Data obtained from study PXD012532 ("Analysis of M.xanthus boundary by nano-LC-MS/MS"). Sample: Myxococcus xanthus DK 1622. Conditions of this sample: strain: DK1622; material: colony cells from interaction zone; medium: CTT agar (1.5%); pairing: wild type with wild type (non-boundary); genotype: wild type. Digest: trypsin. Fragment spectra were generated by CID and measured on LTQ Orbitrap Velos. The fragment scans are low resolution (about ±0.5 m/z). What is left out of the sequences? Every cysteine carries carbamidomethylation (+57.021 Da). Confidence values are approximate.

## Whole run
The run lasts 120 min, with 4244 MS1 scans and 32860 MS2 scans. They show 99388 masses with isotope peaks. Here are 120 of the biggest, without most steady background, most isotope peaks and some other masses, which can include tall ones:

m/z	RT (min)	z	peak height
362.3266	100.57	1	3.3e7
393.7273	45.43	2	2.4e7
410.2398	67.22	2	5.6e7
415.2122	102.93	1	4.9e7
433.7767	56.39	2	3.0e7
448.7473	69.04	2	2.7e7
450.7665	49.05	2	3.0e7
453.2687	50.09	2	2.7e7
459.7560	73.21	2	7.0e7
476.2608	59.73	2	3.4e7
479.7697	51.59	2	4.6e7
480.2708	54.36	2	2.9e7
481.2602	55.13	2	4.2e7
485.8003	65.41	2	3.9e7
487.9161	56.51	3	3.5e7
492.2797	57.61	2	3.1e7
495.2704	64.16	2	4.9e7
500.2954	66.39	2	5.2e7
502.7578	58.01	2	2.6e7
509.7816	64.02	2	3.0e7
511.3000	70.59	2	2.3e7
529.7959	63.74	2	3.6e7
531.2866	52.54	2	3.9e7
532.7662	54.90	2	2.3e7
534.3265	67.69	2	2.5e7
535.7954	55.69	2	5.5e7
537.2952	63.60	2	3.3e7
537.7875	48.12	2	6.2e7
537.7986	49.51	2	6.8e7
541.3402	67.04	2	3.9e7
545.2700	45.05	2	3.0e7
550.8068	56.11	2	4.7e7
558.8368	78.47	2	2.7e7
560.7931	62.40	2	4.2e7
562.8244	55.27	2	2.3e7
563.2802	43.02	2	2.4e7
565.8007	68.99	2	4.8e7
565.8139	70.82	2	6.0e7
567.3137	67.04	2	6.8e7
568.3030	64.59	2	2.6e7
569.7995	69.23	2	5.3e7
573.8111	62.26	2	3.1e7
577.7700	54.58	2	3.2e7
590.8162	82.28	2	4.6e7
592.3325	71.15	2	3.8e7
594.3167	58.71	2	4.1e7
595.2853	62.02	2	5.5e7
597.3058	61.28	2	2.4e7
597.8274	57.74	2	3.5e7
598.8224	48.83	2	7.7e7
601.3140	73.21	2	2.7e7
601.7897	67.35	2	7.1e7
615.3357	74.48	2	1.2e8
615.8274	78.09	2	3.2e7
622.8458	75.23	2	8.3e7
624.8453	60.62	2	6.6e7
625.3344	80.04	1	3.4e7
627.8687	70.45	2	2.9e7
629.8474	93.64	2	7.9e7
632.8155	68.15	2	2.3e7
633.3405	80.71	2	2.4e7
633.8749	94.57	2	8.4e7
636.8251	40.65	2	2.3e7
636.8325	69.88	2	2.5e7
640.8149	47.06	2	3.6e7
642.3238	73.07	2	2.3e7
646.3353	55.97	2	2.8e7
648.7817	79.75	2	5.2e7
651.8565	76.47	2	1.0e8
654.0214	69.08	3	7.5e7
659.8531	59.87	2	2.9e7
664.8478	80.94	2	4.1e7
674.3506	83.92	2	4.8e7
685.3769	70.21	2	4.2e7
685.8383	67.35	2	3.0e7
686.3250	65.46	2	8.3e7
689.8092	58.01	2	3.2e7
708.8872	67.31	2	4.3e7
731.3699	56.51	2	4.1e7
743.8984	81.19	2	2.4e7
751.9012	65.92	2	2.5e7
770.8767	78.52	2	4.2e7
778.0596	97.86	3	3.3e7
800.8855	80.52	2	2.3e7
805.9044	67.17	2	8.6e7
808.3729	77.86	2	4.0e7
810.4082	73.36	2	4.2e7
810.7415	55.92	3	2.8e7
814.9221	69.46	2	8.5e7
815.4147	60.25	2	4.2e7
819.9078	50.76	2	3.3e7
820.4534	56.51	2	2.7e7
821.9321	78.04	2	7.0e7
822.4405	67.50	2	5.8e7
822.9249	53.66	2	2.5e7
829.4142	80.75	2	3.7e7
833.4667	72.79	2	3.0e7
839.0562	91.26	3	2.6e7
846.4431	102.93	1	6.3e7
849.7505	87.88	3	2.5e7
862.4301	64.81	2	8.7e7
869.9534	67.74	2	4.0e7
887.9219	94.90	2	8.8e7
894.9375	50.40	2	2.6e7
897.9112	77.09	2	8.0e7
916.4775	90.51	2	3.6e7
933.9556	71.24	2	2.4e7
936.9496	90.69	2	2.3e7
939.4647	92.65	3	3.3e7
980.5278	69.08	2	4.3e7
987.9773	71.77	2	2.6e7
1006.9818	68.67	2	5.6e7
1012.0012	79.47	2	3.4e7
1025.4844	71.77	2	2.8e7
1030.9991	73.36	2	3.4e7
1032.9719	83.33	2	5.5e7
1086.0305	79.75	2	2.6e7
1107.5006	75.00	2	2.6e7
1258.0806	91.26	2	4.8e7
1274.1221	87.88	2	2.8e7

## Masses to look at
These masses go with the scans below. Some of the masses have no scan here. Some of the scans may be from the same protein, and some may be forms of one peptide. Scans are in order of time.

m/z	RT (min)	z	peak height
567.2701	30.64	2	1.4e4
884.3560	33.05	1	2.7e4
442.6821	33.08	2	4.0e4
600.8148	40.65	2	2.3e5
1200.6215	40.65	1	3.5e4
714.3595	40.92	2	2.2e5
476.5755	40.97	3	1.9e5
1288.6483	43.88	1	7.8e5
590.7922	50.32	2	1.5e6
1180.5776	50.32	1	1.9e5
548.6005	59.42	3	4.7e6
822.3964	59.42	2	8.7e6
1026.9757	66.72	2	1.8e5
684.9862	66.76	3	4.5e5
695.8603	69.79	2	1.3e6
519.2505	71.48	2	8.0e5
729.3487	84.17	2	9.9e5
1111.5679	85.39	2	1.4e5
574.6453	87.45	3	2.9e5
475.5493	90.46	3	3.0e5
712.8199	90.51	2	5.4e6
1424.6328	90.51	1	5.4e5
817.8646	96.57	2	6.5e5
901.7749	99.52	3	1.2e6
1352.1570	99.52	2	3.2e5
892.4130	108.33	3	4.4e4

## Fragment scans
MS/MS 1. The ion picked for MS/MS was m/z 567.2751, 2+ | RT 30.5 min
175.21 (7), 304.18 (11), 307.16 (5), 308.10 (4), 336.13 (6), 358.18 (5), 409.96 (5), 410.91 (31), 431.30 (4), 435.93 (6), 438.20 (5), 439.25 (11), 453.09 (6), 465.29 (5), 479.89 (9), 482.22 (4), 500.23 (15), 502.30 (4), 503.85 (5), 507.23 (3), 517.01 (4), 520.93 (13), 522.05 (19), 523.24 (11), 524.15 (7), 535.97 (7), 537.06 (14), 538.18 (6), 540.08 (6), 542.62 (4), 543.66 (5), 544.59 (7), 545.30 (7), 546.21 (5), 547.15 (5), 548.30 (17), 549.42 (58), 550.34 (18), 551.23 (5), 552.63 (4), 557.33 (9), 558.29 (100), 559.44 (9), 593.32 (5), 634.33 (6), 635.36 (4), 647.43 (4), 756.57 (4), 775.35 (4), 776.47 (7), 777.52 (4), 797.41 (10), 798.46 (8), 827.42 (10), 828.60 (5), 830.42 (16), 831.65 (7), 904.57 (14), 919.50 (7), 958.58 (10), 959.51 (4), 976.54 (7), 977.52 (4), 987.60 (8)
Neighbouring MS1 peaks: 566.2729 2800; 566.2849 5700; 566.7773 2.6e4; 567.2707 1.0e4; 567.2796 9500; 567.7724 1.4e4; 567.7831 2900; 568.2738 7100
Identified fragments:
y1	175.21
y2	304.18
y4	548.30
y5	647.43
y6	776.47
y7	904.57
b3	358.18
b7	830.42
parent-H2O(2+)	558.29
y6 isotope	777.52
Best candidate: TKQEVEDER - 99%
Source protein: Pyruvate dehydrogenase E1 component subunit alpha (pdhA, Q1D8Y8)

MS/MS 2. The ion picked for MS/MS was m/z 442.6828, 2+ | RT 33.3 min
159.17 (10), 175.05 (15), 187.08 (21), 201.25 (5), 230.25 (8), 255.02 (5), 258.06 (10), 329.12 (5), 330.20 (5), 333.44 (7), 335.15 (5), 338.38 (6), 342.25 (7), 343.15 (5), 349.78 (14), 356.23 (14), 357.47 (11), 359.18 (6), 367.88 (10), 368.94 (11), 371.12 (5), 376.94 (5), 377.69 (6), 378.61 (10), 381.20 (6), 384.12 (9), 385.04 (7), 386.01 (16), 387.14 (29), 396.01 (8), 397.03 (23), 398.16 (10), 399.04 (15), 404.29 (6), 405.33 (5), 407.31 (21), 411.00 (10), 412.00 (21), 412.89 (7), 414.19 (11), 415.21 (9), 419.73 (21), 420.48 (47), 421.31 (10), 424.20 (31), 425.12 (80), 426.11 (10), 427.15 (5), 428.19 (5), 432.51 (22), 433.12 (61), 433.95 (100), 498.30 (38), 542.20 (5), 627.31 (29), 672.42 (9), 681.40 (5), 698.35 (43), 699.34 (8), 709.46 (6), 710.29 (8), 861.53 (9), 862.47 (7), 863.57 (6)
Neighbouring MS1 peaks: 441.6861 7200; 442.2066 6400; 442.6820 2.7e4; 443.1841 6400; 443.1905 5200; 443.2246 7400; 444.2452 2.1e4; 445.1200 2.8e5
Identified fragments:
y1	175.05
y2	335.15
y3	498.30
y4	627.31
y5	698.35
y5(2+)	349.78
b2	187.08
b3	258.06
b4	387.14
b6	710.29
a2	159.17
a3	230.25
a4	359.18
parent-H2O(2+)	433.95
y5 isotope	699.34
Best candidate: DAAEYCR - 99%
Source protein: Pyruvate dehydrogenase E1 component subunit alpha (pdhA, Q1D8Y8)

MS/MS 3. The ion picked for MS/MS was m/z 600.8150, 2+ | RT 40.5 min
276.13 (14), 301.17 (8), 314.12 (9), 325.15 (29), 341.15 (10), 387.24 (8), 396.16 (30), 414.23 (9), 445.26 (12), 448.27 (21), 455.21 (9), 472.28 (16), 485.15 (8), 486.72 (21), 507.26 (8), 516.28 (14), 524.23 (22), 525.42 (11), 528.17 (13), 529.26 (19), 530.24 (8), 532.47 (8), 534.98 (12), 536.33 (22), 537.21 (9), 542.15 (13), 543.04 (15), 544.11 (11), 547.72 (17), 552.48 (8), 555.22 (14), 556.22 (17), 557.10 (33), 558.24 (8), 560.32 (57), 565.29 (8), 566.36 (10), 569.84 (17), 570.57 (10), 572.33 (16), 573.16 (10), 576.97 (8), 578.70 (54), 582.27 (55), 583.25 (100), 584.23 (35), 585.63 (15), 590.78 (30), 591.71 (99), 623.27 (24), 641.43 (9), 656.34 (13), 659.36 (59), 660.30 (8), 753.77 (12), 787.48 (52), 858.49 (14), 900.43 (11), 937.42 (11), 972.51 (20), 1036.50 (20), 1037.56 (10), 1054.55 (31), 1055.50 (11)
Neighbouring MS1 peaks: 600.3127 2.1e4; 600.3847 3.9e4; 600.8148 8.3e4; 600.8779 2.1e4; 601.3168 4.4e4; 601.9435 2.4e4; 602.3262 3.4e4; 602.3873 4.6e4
Identified fragments:
y4	445.26
y5	560.32
y6	659.36
y7	787.48
y8	858.49
y9	972.51
y10(2+)	536.33
b4	414.23
b6	641.43
b10	1054.55
b3-H2O	325.15
b4-H2O	396.16
b5-H2O	524.23
b6-H2O	623.27
b9-H2O	937.42
b10-H2O	1036.50
parent-H2O(2+)	591.71
y6 isotope	660.30
b10-H2O isotope	1037.56
b10 isotope	1055.50
Best candidate: EVNAQVDQAVK - 99%
Source protein: Pyruvate dehydrogenase E1 component subunit alpha (pdhA, Q1D8Y8)

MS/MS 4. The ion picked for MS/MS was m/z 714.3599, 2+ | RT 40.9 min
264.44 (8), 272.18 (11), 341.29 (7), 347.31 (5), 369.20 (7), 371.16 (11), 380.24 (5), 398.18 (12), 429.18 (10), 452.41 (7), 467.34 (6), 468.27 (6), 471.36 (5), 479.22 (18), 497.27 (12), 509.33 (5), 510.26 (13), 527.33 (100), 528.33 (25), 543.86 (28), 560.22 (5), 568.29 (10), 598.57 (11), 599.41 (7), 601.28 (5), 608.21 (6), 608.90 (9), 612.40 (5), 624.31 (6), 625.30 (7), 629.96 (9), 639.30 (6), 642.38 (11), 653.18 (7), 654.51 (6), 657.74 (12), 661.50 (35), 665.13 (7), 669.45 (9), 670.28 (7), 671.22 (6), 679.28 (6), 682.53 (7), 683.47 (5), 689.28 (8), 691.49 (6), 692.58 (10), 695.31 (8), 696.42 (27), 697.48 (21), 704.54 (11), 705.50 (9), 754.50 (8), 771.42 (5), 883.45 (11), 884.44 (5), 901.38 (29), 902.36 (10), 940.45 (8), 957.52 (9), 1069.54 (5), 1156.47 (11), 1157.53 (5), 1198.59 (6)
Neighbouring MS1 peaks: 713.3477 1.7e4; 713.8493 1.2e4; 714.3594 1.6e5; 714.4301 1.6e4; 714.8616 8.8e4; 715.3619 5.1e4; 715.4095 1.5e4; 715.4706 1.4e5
Identified fragments:
y2	272.18
y4	527.33
y5	642.38
y6	771.42
y8	957.52
y8(2+)	479.22
y9(2+)	543.86
y11(2+)	657.74
b4	471.36
b8	901.38
b10	1156.47
y4-H2O	509.33
y5-H2O	624.31
y5-NH3	625.30
y8-NH3	940.45
y9-NH3	1069.54
y10-NH3	1198.59
b5-H2O	510.26
b6-H2O	639.30
y7-NH3 or b8-H2O	883.45
b8 isotope	902.36
b10 isotope	1157.53
Best candidate: IVEEGEEDVRPR - 99%
Source protein: Pyruvate dehydrogenase E1 component subunit alpha (pdhA, Q1D8Y8)

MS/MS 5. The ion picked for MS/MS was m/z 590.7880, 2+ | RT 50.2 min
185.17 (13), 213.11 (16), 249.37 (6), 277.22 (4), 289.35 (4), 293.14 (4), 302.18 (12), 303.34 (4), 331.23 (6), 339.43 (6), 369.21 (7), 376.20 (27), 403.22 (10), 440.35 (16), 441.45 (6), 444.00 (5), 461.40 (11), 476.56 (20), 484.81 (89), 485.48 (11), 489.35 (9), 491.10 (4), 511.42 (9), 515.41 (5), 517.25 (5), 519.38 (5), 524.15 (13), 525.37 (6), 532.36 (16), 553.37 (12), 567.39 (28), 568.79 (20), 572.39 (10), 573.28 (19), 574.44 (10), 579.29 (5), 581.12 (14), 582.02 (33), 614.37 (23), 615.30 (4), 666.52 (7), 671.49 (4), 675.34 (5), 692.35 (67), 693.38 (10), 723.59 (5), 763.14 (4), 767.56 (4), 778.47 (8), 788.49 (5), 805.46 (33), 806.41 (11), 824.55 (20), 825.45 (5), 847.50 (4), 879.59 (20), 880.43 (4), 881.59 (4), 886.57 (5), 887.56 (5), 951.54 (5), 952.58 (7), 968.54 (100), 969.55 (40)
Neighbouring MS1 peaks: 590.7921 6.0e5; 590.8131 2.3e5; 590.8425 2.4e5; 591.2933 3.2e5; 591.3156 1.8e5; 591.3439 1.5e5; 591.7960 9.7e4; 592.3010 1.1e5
Identified fragments:
y2	289.35
y4	532.36
y5	692.35
y6	805.46
y7	968.54
y7(2+)	484.81
b2	213.11
b3	376.20
b4	489.35
b6	778.47
y5-NH3	675.34
y6-NH3	788.49
y7-NH3	951.54
a2	185.17
a4	461.40
y3 or y6(2+)	403.22
parent-H2O(2+)	582.02
y5 isotope	693.38
y6 isotope	806.41
y7 isotope	969.55
Best candidate: VIYICENNR - 99%
Source protein: Pyruvate dehydrogenase E1 component subunit alpha (pdhA, Q1D8Y8)

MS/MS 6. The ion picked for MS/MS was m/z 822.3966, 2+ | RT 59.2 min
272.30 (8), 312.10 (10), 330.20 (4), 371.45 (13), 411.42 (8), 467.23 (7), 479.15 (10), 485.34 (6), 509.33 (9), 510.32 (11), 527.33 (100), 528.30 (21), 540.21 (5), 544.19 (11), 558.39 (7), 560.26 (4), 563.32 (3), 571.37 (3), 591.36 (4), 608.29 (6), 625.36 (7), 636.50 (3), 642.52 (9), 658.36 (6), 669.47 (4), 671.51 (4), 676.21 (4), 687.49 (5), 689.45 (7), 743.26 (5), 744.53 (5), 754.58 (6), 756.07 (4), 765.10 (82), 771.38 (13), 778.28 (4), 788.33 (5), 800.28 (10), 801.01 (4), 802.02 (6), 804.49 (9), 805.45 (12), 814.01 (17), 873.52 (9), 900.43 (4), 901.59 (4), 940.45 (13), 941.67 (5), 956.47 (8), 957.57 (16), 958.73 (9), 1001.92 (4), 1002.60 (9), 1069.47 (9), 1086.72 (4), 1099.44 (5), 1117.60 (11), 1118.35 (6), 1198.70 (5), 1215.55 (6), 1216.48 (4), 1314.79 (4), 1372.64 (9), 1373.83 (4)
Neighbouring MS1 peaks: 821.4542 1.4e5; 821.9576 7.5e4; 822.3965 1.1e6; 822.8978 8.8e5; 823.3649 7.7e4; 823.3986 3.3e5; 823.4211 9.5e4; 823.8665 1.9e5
Compared with scan 4, this peptide measures about 216.07 Da heavier. Recurring here: that scan's y2, y4, y5, y6, y8 and y9(2+). Shifted by that mass: scan 4's b4 to 687.49 (b6 here), b8 to 1117.60 (b10 here), b10 to 1372.64 (b12 here).
Identified fragments:
y2	272.30
y4	527.33
y5	642.52
y6	771.38
y7	900.43
y8	957.57
y9	1086.72
y9(2+)	544.19
y10	1215.55
y11	1314.79
y13(2+)	765.10
b3	330.20
b5	558.39
b6	687.49
b7	744.53
b8	873.52
b9	1002.60
b10	1117.60
b12	1372.64
y4-H2O	509.33
y4-NH3	510.32
y5-NH3	625.36
y6-NH3	754.58
y8-NH3	940.45
y9-NH3	1069.47
b3-H2O	312.10
b6-H2O	669.47
b10-H2O	1099.44
y4 isotope	528.30
y8 isotope	958.73
b12 isotope	1373.83
Best candidate: DTIVEEGEEDVRPR - 99%
Source protein: Pyruvate dehydrogenase E1 component subunit alpha (pdhA, Q1D8Y8)

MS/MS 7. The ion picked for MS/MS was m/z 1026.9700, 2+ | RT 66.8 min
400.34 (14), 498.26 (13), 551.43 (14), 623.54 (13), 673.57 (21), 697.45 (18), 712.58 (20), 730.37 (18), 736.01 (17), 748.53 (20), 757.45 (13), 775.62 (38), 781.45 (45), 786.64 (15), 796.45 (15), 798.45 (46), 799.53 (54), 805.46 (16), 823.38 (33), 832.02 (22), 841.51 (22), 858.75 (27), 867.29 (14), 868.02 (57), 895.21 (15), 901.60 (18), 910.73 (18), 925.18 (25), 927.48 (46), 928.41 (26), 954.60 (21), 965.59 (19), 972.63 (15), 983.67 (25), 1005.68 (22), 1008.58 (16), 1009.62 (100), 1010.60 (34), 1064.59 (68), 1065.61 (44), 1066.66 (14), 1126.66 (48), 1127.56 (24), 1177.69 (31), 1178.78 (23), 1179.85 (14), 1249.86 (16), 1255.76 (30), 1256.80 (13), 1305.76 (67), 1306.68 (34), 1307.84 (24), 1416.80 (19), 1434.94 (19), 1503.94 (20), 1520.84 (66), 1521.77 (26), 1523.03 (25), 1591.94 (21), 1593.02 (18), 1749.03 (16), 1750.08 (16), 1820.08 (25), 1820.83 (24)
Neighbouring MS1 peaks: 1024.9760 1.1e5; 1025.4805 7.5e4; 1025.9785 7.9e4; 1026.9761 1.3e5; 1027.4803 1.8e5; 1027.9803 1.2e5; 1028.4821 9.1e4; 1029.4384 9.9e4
Identified fragments:
y6	697.45
y7	798.45
y8	927.48
y9	1064.59
y10	1177.69
y12	1305.76
y14	1520.84
y15	1591.94
y15(2+)	796.45
y16(2+)	832.02
y18(2+)	925.18
b8	748.53
b9	805.46
b12	1126.66
b13	1255.76
b18(2+)	910.73
y7-NH3	781.45
y13-NH3	1416.80
b8-H2O	730.37
b11-NH3	972.63
y8 isotope	928.41
y9 isotope	1065.61
b12 isotope	1127.56
y10 isotope	1178.78
b13 isotope	1256.80
y12 isotope	1306.68
y14 isotope	1521.77
y15 isotope	1593.02
Best candidate: FGDAAASQGALHETFNMASK - 99%
Source protein: Pyruvate dehydrogenase E1 component subunit alpha (pdhA, Q1D8Y8)

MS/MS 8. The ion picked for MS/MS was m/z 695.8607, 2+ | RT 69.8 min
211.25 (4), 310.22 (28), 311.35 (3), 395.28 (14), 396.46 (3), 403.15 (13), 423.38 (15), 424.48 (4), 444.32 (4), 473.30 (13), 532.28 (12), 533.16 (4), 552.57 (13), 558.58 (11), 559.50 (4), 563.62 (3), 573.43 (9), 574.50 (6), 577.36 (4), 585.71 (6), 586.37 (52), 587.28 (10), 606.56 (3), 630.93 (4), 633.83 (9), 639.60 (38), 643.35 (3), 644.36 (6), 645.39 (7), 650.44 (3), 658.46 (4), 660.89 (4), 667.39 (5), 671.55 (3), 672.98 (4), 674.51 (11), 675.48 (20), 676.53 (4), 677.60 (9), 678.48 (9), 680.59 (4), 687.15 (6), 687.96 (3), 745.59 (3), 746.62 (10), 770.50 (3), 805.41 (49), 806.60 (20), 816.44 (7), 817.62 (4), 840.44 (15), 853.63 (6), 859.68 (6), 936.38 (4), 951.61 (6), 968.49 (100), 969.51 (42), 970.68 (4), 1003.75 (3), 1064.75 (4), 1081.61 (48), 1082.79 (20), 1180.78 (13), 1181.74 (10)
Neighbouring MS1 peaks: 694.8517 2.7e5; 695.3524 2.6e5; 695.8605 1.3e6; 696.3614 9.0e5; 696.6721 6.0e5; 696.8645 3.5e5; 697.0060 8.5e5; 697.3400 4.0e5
Relative to scan 5, the neutral mass is about 210.15 Da heavier. Shared peaks include that scan's y4, y6 and y7. Shifted by that mass: scan 5's b2 to 423.38 (b4 here), b3 to 586.37 (b5 here).
Identified fragments:
y3	403.15
y4	532.28
y6	805.41
y7	968.49
y8	1081.61
y9	1180.78
y10(2+)	639.60
b2	211.25
b3	310.22
b4	423.38
b5	586.37
a4	395.28
a6	671.55
b4 isotope	424.48
y4 isotope	533.16
b5 isotope	587.28
y6 isotope	806.60
y7 isotope	969.51
y8 isotope	1082.79
y9 isotope	1181.74
Best candidate: LPVIYICENNR - 98%
Source protein: Pyruvate dehydrogenase E1 component subunit alpha (pdhA, Q1D8Y8)

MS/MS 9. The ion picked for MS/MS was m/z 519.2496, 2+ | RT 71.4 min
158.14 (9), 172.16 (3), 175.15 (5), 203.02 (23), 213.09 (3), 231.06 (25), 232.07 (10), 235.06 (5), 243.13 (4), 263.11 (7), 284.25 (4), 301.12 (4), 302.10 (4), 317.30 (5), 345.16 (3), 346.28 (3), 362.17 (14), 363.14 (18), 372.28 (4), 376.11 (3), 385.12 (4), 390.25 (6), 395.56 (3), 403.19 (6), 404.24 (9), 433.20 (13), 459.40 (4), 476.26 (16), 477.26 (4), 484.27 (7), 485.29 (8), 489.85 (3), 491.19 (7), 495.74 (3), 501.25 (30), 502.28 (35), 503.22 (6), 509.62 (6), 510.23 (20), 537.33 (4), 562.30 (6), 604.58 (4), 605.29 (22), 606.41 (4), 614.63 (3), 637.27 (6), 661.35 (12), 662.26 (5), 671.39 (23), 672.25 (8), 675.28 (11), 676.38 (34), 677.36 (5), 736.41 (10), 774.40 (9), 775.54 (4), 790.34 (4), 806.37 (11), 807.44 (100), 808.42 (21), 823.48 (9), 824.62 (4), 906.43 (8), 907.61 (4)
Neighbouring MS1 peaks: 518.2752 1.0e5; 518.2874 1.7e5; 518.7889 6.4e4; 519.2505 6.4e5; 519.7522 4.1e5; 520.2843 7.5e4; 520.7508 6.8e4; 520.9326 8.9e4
Identified fragments:
y1	175.15
y3	363.14
y4	476.26
y5	605.29
y6	676.38
y7	807.44
y7(2+)	404.24
y8	906.43
b2	231.06
b3	362.17
b4	433.20
b5	562.30
b6	675.28
b7	806.37
y1-NH3	158.14
y7-NH3	790.34
b2-H2O	213.09
a2	203.02
parent-H2O(2+)	510.23
y4 isotope	477.26
y5 isotope	606.41
y6 isotope	677.36
y7 isotope	808.42
y8 isotope	907.61
Best candidate: MVMAELMGR - 99%
Source protein: Pyruvate dehydrogenase E1 component subunit alpha (pdhA, Q1D8Y8)

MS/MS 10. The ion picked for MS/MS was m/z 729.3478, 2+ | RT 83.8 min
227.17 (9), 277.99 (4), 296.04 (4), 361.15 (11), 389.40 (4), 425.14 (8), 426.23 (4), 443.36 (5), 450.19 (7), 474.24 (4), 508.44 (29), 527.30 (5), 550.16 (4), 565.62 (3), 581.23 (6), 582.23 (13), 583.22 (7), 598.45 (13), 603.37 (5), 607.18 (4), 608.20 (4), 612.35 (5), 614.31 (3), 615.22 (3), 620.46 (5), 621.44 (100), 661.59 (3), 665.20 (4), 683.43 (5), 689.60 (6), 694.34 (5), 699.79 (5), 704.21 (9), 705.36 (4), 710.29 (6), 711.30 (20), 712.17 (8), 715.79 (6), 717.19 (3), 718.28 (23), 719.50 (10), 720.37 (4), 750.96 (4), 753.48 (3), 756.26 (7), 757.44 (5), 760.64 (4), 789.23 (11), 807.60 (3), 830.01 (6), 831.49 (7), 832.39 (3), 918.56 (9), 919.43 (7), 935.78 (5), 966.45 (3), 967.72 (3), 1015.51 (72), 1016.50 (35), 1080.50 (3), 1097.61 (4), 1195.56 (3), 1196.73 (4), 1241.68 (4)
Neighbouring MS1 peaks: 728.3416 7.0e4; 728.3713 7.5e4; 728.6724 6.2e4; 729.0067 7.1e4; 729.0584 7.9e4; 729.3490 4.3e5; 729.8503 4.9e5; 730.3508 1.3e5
Identified fragments:
y2	361.15
y3	474.24
y4	603.37
y5	718.28
y6	831.49
y7	918.56
y8	1015.51
y8(2+)	508.44
y10	1241.68
y10(2+)	621.44
b4	443.36
b10	1097.61
b3-H2O	296.04
b4-H2O	425.14
b9-H2O	966.45
y6 isotope	832.39
y8 isotope	1016.50
Best candidate: ESPEPSLDELWR - 99%
Source protein: Pyruvate dehydrogenase E1 component subunit alpha (pdhA, Q1D8Y8)

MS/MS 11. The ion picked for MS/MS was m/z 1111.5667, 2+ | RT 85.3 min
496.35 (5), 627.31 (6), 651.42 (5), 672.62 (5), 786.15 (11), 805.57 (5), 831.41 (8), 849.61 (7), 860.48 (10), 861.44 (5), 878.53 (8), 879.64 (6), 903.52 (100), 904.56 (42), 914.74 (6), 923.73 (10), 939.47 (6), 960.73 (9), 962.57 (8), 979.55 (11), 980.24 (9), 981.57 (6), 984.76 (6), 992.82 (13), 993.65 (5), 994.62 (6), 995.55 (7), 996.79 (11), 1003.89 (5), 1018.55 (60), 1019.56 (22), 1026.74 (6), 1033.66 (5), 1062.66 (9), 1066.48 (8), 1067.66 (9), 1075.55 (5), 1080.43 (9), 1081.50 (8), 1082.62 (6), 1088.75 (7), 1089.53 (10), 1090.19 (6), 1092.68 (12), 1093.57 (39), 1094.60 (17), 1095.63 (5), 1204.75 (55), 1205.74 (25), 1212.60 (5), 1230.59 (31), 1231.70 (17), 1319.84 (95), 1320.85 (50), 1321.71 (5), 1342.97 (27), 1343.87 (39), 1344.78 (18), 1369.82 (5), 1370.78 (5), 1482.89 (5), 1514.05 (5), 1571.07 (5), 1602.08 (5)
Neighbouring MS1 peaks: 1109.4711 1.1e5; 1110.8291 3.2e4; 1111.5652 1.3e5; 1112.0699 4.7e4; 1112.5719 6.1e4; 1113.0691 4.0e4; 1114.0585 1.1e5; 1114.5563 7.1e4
Identified fragments:
y4	496.35
y7	903.52
y8	1018.55
y10	1230.59
y13(2+)	786.15
y18(2+)	1026.74
b12	1204.75
b13	1319.84
b14	1482.89
y10-H2O	1212.60
y7 isotope	904.56
y8 isotope	1019.56
b12 isotope	1205.74
y10 isotope	1231.70
b13 isotope	1320.85
Best candidate: VAVGPVEALRPDDYMLSAYR - 90%
Source protein: Pyruvate dehydrogenase E1 component subunit alpha (pdhA, Q1D8Y8)

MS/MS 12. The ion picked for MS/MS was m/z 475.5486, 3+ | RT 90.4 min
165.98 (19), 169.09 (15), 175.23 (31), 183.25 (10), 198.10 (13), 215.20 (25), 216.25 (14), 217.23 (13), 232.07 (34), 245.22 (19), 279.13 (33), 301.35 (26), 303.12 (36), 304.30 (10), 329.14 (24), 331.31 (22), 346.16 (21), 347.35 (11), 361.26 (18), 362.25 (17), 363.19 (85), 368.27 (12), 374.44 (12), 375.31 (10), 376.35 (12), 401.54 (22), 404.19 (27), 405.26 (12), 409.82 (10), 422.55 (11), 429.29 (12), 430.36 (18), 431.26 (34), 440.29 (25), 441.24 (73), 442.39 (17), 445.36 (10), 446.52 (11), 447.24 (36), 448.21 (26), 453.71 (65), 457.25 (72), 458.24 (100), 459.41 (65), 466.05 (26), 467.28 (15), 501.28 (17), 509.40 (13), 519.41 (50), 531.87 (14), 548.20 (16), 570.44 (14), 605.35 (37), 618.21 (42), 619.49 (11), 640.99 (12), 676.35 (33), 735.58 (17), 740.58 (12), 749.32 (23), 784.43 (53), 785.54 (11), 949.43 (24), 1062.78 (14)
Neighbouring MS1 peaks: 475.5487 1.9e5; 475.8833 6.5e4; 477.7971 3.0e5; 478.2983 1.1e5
Relative to scan 9, this peptide measures about 387.14 Da heavier. Shared peaks include scan 9's y1, y3, y5, y6 and y7(2+). Shifted by that mass: that scan's b2 to 618.21 (b7 here), b3 to 749.32 (b8 here), b5 to 949.43 (b10 here).
Identified fragments:
y1	175.23
y2	232.07
y3	363.19
y5	605.35
y6	676.35
y7(2+)	404.19
y8(2+)	453.71
y9(2+)	519.41
y12(2+)	640.99
b7	618.21
b8	749.32
b10	949.43
b11(2+)	531.87
y3-NH3	346.16
y4-H2O	458.24
b6-H2O	501.28
y5(2+) or a4	303.12
Best candidate: GSDAGMVMAELMGR - 99%
Source protein: Pyruvate dehydrogenase E1 component subunit alpha (pdhA, Q1D8Y8)

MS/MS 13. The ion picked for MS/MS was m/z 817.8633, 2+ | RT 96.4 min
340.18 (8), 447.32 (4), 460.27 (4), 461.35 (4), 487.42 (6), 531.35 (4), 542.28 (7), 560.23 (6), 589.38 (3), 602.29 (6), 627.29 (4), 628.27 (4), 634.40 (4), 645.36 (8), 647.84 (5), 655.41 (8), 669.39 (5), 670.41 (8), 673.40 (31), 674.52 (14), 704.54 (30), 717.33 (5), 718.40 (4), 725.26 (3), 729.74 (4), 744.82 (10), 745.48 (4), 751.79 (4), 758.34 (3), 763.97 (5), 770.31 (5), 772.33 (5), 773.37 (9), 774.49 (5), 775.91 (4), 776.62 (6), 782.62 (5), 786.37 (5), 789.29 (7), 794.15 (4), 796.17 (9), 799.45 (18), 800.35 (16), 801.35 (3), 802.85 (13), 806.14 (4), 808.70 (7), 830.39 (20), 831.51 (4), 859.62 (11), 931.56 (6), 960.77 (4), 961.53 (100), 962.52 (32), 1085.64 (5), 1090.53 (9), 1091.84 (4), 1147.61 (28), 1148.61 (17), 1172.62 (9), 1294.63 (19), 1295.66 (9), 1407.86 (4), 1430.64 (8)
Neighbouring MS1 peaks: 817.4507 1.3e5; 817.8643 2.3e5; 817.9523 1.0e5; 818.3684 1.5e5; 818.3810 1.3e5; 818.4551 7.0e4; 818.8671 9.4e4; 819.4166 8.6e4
Identified fragments:
y3	447.32
y7	859.62
y9	1085.64
y10	1172.62
b13	1430.64
b7-H2O	758.34
Best candidate: FADESPEPSLDELW - 70%; anything else - 30%
Source protein: Pyruvate dehydrogenase E1 component subunit alpha (pdhA, Q1D8Y8), if the peptide is right

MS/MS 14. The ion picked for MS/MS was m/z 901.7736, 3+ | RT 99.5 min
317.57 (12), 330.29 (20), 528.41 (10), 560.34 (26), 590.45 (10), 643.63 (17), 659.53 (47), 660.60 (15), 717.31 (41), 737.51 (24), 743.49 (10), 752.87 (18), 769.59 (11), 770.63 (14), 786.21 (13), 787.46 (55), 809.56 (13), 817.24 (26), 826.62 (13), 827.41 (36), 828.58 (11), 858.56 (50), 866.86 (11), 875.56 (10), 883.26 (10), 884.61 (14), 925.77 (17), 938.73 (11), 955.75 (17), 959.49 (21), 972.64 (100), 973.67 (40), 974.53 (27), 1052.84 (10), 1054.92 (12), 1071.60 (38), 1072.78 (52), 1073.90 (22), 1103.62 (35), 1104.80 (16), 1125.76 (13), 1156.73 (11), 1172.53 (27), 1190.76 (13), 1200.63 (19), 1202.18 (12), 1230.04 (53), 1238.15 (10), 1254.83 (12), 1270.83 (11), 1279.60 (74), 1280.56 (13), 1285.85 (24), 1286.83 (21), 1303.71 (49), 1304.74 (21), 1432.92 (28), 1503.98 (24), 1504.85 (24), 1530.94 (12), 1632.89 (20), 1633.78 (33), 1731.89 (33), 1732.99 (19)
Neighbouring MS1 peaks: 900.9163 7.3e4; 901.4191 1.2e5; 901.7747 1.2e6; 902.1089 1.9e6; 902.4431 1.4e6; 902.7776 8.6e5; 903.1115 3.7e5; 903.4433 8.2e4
Compared with scan 3, the neutral mass is about 1502.68 Da heavier. Shared peaks include scan 3's y5, y6, y7, y8 and y9.
Identified fragments:
y5	560.34
y6	659.53
y6(2+)	330.29
y7	787.46
y8	858.56
y9	972.64
y10	1071.60
y11	1200.63
b8	827.41
b11	1190.76
b12	1303.71
b13	1432.92
b13(2+)	717.31
b14	1503.98
b15	1632.89
b15(2+)	817.24
b16	1731.89
b16(2+)	866.86
b20(2+)	1072.78
b23(2+)	1230.04
b24(2+)	1279.60
y7-H2O	769.59
b8-H2O	809.56
b11-H2O	1172.53
b12-H2O(2+)	643.63
b14-H2O(2+)	743.49
b10 or y20(2+)	1103.62
y6 isotope	660.60
b8 isotope	828.58
y9 isotope	973.67
b12 isotope	1304.74
b14 isotope	1504.85
b16 isotope	1732.99
Best candidate: QGLAQDDVFESIEAEVNAQVDQAVK - 98%
Source protein: Pyruvate dehydrogenase E1 component subunit alpha (pdhA, Q1D8Y8)

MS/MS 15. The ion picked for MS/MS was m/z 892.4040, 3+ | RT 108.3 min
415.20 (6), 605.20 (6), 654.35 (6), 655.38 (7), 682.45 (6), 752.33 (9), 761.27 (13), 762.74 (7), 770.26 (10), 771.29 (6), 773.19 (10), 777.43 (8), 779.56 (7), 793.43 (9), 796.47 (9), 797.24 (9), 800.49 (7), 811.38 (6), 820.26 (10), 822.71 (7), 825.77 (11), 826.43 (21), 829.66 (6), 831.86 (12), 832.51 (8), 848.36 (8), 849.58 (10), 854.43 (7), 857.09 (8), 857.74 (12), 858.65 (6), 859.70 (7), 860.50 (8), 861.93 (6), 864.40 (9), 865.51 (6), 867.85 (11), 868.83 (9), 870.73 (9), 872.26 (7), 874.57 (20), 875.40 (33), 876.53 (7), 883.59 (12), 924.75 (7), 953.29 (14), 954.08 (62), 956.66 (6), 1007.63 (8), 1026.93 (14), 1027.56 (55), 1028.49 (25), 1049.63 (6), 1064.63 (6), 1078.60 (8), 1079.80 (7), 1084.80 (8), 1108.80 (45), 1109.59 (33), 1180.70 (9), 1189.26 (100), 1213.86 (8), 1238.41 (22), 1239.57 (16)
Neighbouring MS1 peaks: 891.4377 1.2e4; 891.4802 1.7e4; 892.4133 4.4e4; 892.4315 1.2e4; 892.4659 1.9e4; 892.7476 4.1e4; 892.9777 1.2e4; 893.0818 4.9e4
Compared with scan 7, this peptide measures about 622.26 Da heavier. The peaks in common include that scan's y9, y15(2+) and y16(2+).
Identified fragments:
y9	1064.63
y14(2+)	761.27
y15(2+)	796.47
y16(2+)	831.86
y17(2+)	867.85
y19(2+)	953.29
y20(2+)	1026.93
y21(2+)	1108.80
y23(2+)	1238.41
y23(3+)	825.77
b6	770.26
b17(2+)	875.40
b5-H2O	605.20
b6 isotope	771.29
Best candidate: VTVCYFGDAAASQGALHETFNMASK - 90%
Source protein: Pyruvate dehydrogenase E1 component subunit alpha (pdhA, Q1D8Y8)

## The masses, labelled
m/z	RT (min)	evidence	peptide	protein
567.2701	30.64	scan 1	TKQEVEDER	pdhA
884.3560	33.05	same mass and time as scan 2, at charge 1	DAAEYCR	pdhA
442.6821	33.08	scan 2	DAAEYCR	pdhA
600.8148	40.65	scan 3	EVNAQVDQAVK	pdhA
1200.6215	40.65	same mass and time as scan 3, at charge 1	EVNAQVDQAVK	pdhA
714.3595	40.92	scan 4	IVEEGEEDVRPR	pdhA
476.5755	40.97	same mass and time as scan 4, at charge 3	IVEEGEEDVRPR	pdhA
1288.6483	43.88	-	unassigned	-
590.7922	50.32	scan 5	VIYICENNR	pdhA
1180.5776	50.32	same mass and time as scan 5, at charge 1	VIYICENNR	pdhA
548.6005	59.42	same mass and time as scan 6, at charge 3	DTIVEEGEEDVRPR	pdhA
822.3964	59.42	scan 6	DTIVEEGEEDVRPR	pdhA
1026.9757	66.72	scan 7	FGDAAASQGALHETFNMASK	pdhA
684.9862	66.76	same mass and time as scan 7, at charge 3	FGDAAASQGALHETFNMASK	pdhA
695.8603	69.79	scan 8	LPVIYICENNR	pdhA
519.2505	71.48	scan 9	MVMAELMGR	pdhA
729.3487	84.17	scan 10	ESPEPSLDELWR	pdhA
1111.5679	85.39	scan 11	VAVGPVEALRPDDYMLSAYR	pdhA
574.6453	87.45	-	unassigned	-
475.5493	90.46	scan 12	GSDAGMVMAELMGR	pdhA
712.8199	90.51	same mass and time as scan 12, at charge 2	GSDAGMVMAELMGR	pdhA
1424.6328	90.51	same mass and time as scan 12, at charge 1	GSDAGMVMAELMGR	pdhA
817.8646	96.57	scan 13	FADESPEPSLDELW (uncertain)	pdhA, if the peptide is right
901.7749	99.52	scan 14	QGLAQDDVFESIEAEVNAQVDQAVK	pdhA
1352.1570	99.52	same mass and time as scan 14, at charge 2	QGLAQDDVFESIEAEVNAQVDQAVK	pdhA
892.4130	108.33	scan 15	VTVCYFGDAAASQGALHETFNMASK	pdhA

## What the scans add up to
- Scans 1, 2, 3, 4, 5, 6, 7, 8, 9, 10, 11, 12, 14 and 15: 14 peptides of Pyruvate dehydrogenase E1 component subunit alpha (pdhA, Q1D8Y8). These scans cover residues 65-84, 93-106, 156-180, 183-193, 237-243, 271-279, 294-318 and 322-347 of its 389 residues. Scan 13 may belong here too.